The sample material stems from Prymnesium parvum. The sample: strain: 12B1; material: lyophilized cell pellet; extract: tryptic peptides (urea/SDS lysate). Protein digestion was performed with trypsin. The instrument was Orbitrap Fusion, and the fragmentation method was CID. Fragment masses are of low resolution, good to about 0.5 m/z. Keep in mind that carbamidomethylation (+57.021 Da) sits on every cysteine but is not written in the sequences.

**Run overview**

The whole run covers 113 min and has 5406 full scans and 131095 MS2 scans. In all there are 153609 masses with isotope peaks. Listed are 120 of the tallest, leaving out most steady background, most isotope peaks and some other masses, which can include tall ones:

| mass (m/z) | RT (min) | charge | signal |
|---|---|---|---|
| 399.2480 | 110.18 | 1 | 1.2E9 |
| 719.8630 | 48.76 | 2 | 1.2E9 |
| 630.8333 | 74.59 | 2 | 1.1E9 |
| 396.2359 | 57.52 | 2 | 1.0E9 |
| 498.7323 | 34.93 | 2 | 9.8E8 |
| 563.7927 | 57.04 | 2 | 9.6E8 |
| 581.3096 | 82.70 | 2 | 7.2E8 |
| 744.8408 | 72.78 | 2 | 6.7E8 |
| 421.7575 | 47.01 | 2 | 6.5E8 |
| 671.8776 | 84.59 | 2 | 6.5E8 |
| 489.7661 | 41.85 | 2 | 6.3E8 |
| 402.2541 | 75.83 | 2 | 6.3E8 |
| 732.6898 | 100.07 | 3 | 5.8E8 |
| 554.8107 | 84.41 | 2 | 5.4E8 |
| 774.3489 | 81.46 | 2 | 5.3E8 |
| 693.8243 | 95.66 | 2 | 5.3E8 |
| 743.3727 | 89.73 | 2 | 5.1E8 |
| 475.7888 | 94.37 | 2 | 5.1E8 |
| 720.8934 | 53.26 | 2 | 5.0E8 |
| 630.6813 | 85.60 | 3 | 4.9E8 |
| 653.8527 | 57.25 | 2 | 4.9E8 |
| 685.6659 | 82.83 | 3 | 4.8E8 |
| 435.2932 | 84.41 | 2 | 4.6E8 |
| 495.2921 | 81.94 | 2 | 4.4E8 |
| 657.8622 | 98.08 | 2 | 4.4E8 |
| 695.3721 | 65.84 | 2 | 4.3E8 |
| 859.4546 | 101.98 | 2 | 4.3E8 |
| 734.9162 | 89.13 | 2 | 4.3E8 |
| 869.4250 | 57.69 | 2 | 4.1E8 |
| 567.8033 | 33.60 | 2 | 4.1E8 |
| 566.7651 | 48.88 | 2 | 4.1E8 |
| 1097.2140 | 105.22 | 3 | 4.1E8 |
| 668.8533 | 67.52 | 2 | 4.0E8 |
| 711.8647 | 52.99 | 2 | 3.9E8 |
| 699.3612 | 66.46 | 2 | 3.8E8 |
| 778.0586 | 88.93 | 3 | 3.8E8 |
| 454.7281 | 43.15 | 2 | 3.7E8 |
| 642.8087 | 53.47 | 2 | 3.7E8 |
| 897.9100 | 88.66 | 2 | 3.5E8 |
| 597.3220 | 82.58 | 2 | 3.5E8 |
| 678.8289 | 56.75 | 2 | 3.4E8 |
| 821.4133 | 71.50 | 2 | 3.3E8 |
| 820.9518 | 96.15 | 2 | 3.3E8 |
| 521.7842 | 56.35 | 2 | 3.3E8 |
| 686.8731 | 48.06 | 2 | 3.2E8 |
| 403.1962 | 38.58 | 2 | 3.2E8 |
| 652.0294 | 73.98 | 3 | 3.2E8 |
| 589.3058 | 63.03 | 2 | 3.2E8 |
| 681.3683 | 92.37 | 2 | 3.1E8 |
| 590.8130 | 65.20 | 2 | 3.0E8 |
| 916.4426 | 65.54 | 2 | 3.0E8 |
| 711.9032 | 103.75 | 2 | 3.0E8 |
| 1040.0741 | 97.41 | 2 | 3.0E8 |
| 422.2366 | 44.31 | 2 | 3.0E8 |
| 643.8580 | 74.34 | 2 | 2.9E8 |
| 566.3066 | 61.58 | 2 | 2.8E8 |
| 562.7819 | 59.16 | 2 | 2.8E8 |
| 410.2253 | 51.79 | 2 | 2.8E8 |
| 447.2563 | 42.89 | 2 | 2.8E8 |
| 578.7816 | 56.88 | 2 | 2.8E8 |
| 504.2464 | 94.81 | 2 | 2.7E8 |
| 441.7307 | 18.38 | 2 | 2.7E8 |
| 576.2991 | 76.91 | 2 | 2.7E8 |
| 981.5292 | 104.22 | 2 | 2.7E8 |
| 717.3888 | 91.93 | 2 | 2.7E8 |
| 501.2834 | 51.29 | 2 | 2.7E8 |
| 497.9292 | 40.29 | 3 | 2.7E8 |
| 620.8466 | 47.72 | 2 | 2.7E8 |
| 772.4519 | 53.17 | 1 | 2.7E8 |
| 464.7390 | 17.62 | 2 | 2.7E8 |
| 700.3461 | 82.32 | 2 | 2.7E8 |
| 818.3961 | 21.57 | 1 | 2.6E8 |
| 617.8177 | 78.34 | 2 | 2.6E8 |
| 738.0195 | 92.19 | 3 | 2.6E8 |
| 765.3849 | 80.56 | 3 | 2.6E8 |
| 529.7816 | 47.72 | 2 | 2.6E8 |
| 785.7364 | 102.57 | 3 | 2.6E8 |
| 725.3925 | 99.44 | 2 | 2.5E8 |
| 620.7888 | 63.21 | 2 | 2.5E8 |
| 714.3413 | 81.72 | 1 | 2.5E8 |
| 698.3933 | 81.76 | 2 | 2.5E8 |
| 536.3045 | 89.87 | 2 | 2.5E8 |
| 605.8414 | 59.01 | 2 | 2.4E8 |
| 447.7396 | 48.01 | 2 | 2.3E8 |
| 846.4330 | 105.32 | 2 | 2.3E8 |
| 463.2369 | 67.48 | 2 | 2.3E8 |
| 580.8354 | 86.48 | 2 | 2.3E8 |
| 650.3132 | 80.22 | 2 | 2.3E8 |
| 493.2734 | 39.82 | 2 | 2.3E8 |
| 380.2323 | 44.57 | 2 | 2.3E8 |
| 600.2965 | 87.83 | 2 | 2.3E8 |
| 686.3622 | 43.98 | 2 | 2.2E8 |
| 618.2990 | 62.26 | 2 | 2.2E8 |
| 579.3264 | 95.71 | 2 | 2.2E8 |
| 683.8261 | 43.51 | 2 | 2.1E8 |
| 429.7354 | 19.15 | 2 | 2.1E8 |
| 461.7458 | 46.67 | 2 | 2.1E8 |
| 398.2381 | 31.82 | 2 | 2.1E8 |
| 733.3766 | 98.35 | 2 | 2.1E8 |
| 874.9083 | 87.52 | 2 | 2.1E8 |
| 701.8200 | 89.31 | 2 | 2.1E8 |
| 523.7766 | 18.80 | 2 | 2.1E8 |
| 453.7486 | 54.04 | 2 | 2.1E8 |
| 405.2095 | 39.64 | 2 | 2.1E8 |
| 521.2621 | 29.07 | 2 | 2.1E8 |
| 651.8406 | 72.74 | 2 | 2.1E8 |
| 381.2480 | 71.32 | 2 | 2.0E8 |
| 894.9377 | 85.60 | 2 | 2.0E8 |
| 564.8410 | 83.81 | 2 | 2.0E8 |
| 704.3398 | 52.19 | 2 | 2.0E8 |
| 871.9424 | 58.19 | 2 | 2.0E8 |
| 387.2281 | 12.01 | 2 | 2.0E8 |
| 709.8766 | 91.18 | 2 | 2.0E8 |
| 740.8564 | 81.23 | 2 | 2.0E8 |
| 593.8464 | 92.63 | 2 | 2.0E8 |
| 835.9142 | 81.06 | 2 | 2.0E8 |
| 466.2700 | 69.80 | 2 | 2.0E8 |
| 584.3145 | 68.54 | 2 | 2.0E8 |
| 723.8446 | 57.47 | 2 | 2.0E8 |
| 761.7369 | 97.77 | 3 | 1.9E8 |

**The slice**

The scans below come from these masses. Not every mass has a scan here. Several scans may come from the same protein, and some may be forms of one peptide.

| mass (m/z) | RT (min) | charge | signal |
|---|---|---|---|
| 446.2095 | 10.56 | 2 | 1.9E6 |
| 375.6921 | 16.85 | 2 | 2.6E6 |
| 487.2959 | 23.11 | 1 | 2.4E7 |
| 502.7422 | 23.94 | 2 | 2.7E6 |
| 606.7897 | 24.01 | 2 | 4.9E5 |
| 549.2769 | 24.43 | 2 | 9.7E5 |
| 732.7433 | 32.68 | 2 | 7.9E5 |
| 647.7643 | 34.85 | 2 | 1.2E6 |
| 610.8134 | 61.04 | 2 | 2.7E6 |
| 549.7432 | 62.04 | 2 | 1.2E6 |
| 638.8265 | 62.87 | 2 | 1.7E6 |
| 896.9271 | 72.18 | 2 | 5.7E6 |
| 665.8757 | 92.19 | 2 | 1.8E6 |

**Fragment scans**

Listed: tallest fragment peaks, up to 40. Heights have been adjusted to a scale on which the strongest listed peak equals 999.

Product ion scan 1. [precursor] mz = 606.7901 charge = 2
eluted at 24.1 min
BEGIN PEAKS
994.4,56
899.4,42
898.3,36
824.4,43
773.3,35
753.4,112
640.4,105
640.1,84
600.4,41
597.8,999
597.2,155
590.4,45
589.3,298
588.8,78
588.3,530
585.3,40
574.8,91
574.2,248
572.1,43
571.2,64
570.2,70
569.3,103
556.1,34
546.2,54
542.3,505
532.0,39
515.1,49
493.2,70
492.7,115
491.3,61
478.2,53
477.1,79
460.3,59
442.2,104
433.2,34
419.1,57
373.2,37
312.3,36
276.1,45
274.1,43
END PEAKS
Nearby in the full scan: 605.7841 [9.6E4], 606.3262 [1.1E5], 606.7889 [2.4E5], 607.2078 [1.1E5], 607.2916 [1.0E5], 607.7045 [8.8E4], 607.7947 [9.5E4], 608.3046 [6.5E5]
Peak assignments:
y2 +HR 312.3
y4 +EQ 569.3
y5 +A 640.4
y6 +L 753.4
y7 +A 824.4
y9++ +QM 542.3
b4 460.3
b7 +LAE 773.3
b4-H2O 442.2
b5-NH3 556.1
parent-H2O++ 597.8
Sequence: EQMALAEQHR, probability 99%

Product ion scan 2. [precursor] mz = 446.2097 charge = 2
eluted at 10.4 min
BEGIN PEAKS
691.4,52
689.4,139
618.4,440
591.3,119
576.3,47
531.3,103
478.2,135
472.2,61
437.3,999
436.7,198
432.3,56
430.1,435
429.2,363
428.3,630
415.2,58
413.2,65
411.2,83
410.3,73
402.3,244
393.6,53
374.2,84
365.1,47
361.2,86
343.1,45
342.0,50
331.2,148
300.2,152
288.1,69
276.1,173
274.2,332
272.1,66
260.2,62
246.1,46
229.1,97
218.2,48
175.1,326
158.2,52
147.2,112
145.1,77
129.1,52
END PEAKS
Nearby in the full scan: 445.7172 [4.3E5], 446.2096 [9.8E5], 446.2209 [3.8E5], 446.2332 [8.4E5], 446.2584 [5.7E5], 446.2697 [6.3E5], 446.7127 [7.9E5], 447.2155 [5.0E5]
Peak assignments:
y1 +R 175.1
y2 +I 288.1
y3 +N 402.3
y4 +E 531.3
y5 +S 618.4
y6++ +E 374.2
b2 +SG 145.1
b3 +E 274.2
b4 +S 361.2
y1-NH3 158.2
b5-H2O 472.2
a3 246.1
a6 576.3
a7 689.4
parent-H2O++ 437.3
Sequence: SGESENIR, probability 99%

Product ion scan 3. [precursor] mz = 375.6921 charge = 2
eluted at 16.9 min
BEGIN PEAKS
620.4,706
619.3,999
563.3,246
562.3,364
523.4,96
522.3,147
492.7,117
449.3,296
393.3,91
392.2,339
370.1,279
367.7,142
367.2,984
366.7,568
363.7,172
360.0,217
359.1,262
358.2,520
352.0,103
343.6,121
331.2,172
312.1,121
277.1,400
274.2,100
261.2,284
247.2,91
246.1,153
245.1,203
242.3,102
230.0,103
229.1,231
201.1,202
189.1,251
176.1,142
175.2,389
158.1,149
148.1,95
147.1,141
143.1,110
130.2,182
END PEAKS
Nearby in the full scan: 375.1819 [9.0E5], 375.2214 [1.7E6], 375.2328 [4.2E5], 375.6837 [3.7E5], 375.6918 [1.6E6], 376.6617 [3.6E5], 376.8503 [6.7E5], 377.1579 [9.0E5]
Peak assignments:
y1 +K 147.1
y4 +STG 392.2
y6 +GI 562.3
y7 +G 619.3
b2 +MG 189.1
b3 +G 246.1
parent-H2O++ 366.7
y4 isotope 393.3
Sequence: MGGISTGK, probability 80%

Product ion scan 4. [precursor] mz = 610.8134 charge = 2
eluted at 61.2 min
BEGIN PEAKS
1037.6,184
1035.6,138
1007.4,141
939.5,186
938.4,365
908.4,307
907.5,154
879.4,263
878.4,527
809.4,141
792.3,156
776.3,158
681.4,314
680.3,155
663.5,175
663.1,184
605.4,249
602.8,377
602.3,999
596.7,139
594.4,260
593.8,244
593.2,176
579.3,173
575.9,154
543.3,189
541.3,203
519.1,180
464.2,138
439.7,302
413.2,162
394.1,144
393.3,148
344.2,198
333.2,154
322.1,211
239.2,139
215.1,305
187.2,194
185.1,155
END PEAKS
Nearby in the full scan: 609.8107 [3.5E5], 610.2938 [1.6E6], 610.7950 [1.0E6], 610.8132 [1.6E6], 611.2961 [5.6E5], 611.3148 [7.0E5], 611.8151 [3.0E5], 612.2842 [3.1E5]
Peak assignments:
y2 +FR 322.1
y3 +A 393.3
y4 +A 464.2
y5 +E 593.2
y6 +S 680.3
b2 +AL 185.1
b4 +VE 413.2
b5 +Q 541.3
Sequence: ALVEQSEAAFR, probability 99%

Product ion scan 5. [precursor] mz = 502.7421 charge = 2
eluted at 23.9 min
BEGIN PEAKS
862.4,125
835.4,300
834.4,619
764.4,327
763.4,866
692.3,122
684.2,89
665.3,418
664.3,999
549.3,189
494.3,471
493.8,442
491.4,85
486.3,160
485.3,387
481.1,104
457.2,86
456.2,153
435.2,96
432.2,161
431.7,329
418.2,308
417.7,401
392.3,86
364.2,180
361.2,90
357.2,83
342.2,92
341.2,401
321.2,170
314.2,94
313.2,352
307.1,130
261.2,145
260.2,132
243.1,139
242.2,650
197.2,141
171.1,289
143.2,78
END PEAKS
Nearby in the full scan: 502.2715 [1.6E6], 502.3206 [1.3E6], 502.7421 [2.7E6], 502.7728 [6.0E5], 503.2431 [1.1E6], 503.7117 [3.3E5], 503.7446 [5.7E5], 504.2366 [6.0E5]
Peak assignments:
y2 +CK 307.1
y3 +G 364.2
y4 +A 435.2
y5 +N 549.3
y6 +D 664.3
y7 +V 763.4
y8 +A 834.4
y8++ 417.7
b2 +GL 171.1
b3 +A 242.2
b4 +V 341.2
b5 +D 456.2
a2 143.2
a4 313.2
parent-H2O++ 493.8
y6 isotope 665.3
y7 isotope 764.4
y8 isotope 835.4
Sequence: GLAVDNAGCK, probability 99%

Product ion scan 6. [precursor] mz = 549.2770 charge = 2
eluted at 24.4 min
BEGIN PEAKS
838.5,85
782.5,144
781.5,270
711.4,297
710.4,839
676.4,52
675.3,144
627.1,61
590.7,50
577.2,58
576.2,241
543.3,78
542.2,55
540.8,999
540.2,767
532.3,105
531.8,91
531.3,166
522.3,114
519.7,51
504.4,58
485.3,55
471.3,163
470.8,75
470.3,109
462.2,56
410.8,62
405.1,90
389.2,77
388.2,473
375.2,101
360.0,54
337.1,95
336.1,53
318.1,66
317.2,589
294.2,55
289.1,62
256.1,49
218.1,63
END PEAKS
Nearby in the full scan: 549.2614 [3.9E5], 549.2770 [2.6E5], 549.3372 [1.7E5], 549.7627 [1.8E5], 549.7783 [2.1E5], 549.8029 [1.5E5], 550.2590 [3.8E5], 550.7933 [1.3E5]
Peak assignments:
y4 471.3
y5 +A 542.2
y7 +PA 710.4
y8 +A 781.5
b2 +CG 218.1
b3 +V 317.2
b4 +A 388.2
b5 +P 485.3
a3 289.1
parent-H2O++ 540.2
b4 isotope 389.2
y7 isotope 711.4
y8 isotope 782.5
Sequence: CGVAPAAPAQR, probability 99%

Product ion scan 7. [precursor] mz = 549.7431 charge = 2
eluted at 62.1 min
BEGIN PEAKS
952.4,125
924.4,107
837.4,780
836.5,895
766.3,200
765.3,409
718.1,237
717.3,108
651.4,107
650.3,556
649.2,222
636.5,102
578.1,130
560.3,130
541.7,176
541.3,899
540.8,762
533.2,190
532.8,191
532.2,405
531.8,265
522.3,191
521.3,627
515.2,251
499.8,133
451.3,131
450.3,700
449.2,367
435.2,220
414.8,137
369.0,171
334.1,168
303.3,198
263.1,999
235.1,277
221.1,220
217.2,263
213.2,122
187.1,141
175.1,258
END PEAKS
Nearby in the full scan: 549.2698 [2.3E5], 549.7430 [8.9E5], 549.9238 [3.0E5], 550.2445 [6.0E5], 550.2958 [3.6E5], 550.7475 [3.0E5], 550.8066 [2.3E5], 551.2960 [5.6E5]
Peak assignments:
y1 +R 175.1
y2 +Q 303.3
y3 +F 450.3
y4 +A 521.3
y5 +E 650.3
y6 +D 765.3
y7 +A 836.5
b2 +FD 263.1
b3 +A 334.1
b4 +D 449.2
b5 +E 578.1
b6 +A 649.2
b8 +FQ 924.4
a2 235.1
parent-H2O++ 540.8
y3 isotope 451.3
y4 isotope 522.3
y5 isotope 651.4
y6 isotope 766.3
Sequence: FDADEAFQR, probability 99%

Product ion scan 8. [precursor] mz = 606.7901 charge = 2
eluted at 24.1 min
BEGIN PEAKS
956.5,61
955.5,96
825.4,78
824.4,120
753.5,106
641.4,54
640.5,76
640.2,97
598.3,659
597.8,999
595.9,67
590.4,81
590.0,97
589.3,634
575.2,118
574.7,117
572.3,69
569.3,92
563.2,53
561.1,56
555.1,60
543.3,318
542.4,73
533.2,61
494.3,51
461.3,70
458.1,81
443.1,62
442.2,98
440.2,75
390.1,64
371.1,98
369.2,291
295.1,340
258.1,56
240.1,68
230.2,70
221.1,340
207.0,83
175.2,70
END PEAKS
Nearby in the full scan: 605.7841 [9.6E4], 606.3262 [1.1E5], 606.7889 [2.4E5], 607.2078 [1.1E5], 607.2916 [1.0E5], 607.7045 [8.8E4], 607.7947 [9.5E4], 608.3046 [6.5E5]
Same precursor as scan 1 and at about the same time. Recurring here: that scan's y4, y5, y6, y7 and y9++.
Peak assignments:
y1 +R 175.2
y3 +QH 440.2
y4 +E 569.3
y5 +A 640.2
y6 +L 753.5
y7 +A 824.4
y8 +M 955.5
y9++ +Q 542.4
b2 +EQ 258.1
b2-H2O 240.1
b3-H2O 371.1
b4-H2O 442.2
a2 230.2
parent-H2O++ 597.8
y7 isotope 825.4
y8 isotope 956.5
Sequence: EQMALAEQHR, probability 99%

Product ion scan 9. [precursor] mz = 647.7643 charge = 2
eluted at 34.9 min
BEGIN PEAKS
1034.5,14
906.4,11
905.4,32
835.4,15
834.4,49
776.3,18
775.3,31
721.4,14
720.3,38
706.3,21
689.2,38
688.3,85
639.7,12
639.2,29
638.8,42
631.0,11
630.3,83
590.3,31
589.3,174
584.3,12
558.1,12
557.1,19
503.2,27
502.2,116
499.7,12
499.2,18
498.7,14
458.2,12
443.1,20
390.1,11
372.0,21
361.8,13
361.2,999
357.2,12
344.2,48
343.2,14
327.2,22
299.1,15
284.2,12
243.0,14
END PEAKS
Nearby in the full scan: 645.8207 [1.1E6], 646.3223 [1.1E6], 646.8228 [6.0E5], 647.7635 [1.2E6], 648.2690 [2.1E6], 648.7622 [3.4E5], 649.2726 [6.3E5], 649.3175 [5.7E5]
Peak assignments:
y4 502.2
y5 +S 589.3
y6 +M 720.3
y7 +N 834.4
y8 +A 905.4
b6 706.3
b3-H2O 372.0
b6-H2O 688.3
b7-H2O 775.3
parent-H2O++ 638.8
y4 isotope 503.2
y5 isotope 590.3
y6 isotope 721.4
y7 isotope 835.4
y8 isotope 906.4
Sequence: EMEANMSPEEK, probability 99%

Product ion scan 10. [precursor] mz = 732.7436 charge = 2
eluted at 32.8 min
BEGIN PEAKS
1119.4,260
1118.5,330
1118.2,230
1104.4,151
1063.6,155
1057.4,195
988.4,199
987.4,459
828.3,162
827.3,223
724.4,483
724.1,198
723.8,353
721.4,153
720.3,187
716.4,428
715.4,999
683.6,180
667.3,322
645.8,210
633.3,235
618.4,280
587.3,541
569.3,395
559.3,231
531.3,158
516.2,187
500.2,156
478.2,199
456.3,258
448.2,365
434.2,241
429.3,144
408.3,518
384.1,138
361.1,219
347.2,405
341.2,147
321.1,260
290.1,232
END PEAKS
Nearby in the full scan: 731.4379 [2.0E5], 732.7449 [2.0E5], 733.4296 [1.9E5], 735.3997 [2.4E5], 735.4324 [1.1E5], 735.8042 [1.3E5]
Peak assignments:
y3 +TCK 408.3
y5 +CV 667.3
y6 +C 827.3
y7 +C 987.4
y8 +M 1118.5
b3 +CGE 347.2
b4 +M 478.2
b8 1057.4
y2-NH3 290.1
parent-H2O++ 723.8
y7 isotope 988.4
y8 isotope 1119.4
Sequence: CGEMCCCVTCK, probability 99%

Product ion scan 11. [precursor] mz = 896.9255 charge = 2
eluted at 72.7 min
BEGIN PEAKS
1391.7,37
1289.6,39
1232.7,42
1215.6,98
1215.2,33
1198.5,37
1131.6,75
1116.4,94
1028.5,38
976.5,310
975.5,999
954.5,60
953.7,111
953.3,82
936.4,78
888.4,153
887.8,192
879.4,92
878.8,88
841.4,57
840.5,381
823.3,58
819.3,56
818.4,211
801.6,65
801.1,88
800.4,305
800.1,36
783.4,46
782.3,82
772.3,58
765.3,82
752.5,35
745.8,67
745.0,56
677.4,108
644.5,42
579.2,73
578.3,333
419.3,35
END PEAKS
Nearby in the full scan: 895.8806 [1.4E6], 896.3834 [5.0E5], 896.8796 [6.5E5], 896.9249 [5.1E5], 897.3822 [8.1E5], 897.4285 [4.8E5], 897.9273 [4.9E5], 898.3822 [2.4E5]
Peak assignments:
y4 419.3
y7 +SCV 765.3
y9 +PL 975.5
y11 +GV 1131.6
y12 +T 1232.7
y13 +G 1289.6
b8 818.4
b10 +PL 1028.5
y12-NH3 1215.6
b8-H2O 800.4
parent-H2O++ 887.8
b8 isotope 819.3
y9 isotope 976.5
Sequence: WSETGTGVPLSCVNTGK, probability 90%

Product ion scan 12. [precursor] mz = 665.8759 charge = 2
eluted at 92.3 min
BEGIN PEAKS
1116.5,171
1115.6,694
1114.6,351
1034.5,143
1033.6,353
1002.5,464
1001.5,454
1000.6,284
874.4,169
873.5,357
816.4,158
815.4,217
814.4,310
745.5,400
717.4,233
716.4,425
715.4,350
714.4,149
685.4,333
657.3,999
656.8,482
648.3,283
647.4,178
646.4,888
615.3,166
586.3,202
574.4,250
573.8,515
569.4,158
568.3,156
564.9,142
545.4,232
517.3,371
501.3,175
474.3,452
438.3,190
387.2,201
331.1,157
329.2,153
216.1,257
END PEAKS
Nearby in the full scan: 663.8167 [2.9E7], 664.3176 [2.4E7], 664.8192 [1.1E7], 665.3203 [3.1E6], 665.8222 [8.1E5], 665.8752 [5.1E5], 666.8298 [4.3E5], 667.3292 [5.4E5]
Peak assignments:
y3 +VLR 387.2
y4 +S 474.3
y5 +A 545.4
y6 +T 646.4
y7 +V 745.5
y8 +Q 873.5
y9 +C 1033.6
y9++ 517.3
y10++ +L 573.8
b5 586.3
b6 +V 685.4
y10-H2O++ 564.9
b5-H2O 568.3
b5-NH3 569.4
parent-H2O++ 656.8
y6 isotope 647.4
y8 isotope 874.4
y9 isotope 1034.5
Sequence: LALCQVTASVLR, probability 99%

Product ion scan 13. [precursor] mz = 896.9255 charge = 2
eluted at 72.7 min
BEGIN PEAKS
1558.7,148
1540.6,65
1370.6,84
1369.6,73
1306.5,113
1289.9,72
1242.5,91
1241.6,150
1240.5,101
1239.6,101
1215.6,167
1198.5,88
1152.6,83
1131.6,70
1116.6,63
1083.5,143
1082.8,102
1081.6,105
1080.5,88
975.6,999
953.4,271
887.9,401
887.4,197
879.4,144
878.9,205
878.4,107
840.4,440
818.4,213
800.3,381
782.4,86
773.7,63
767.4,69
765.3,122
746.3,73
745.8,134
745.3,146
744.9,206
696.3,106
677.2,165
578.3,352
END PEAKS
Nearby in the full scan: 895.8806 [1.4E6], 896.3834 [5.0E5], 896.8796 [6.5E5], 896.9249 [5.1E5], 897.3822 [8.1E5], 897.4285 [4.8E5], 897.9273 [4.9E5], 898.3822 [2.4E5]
The same precursor as scan 11 and at about the same time. Shared peaks include scan 11's b8, y7, y9, y11 and y13.
Peak assignments:
y7 765.3
y8 +L 878.4
y9 +P 975.6
y11 +GV 1131.6
y13 +GT 1289.9
b8 818.4
y12-NH3 1215.6
b8-H2O 800.3
parent-H2O++ 887.9
Sequence: WSETGTGVPLSCVNTGK, probability 90%

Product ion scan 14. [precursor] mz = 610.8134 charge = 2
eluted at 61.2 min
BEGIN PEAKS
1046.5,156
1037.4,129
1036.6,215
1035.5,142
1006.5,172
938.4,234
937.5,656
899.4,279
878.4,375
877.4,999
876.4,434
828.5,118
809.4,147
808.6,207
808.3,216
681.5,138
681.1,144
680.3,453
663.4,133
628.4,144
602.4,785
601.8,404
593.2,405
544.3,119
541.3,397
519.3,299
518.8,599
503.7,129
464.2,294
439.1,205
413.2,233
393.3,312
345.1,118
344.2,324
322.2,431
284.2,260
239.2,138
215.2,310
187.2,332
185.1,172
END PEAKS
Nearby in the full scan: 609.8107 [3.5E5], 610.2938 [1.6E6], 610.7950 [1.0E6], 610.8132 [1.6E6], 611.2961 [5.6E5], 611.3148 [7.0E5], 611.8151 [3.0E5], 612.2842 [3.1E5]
The same precursor as scan 4 and at about the same time. Recurring here: scan 4's b2, b4, b5, y2, y3, y4, y5 and y6.
Peak assignments:
y2 +FR 322.2
y3 +A 393.3
y4 +A 464.2
y5 +E 593.2
y6 +S 680.3
y7 +Q 808.3
y8 +E 937.5
y9 +V 1036.6
y9++ 518.8
b2 +AL 185.1
b3 +V 284.2
b4 +E 413.2
b5 +Q 541.3
b6 +S 628.4
b8 +EA 828.5
b9 +A 899.4
b10 +F 1046.5
y6-NH3 663.4
parent-H2O++ 601.8
y8 isotope 938.4
y9 isotope 1037.4
Sequence: ALVEQSEAAFR, probability 99%

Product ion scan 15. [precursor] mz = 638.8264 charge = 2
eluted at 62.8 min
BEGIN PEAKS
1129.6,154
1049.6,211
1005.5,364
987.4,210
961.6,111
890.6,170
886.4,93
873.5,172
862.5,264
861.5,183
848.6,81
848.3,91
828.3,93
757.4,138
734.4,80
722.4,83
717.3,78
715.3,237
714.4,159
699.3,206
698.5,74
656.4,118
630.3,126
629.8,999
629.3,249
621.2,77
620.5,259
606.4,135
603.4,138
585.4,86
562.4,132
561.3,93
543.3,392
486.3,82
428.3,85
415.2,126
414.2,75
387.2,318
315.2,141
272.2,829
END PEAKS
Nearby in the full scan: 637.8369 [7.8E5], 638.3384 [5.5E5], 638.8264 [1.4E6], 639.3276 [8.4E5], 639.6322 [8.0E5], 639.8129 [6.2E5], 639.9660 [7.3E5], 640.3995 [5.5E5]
Peak assignments:
y2 +PR 272.2
y3 +D 387.2
y4 +V 486.3
y5 +G 543.3
y6 +L 656.4
y7 +T 757.4
y8 +E 886.4
y9 +Y 1049.6
b5 621.2
b6 +L 734.4
b8 +GV 890.6
b9 +D 1005.5
b5-H2O 603.4
b6-NH3 717.3
b8-NH3 873.5
b9-H2O 987.4
a8 862.5
parent-H2O++ 629.8
Sequence: QVYETLGVDPR, probability 99%

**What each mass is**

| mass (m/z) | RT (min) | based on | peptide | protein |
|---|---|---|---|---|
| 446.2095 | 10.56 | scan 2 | SGESENIR | Piwi domain-containing protein (A0AB34IMP5) |
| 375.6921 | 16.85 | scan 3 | MGGISTGK (uncertain) | Piwi domain-containing protein (A0AB34IMP5), if the peptide is right |
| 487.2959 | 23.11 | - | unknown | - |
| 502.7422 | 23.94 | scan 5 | GLAVDNAGCK | DUF202 domain-containing protein (A0AB34JDZ3) |
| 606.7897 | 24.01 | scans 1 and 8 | EQMALAEQHR | Uncharacterized protein (A0AB34J367) |
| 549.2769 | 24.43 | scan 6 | CGVAPAAPAQR | arginine--tRNA ligase (A0AB34K6G7) |
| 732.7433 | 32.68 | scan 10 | CGEMCCCVTCK | Uncharacterized protein (A0AB34J367) |
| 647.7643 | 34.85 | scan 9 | EMEANMSPEEK | Uncharacterized protein (A0AB34J367) |
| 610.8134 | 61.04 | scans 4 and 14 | ALVEQSEAAFR | arginine--tRNA ligase (A0AB34K6G7) |
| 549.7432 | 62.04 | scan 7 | FDADEAFQR | arginine--tRNA ligase (A0AB34K6G7) |
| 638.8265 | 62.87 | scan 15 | QVYETLGVDPR | arginine--tRNA ligase (A0AB34K6G7) |
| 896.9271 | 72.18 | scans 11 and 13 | WSETGTGVPLSCVNTGK | Piwi domain-containing protein (A0AB34IMP5) |
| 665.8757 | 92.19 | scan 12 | LALCQVTASVLR | arginine--tRNA ligase (A0AB34K6G7) |

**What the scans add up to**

- Scans 1, 8, 9 and 10: 3 peptides of Uncharacterized protein (AB1Y20_005068, A0AB34J367). These scans cover residues 31-41, 80-89 and 98-108 of its 191 residues.
- Scans 2, 11 and 13: 2 peptides of Piwi domain-containing protein (AB1Y20_012159, A0AB34IMP5). These scans cover residues 586-593 and 684-700 of its 1038 residues. Scan 3 may belong here too.
- Scans 4, 6, 7, 12, 14 and 15: 5 peptides of arginine--tRNA ligase (AB1Y20_010205, A0AB34K6G7). These scans cover residues 164-174, 263-271, 293-314 and 625-636 of its 650 residues.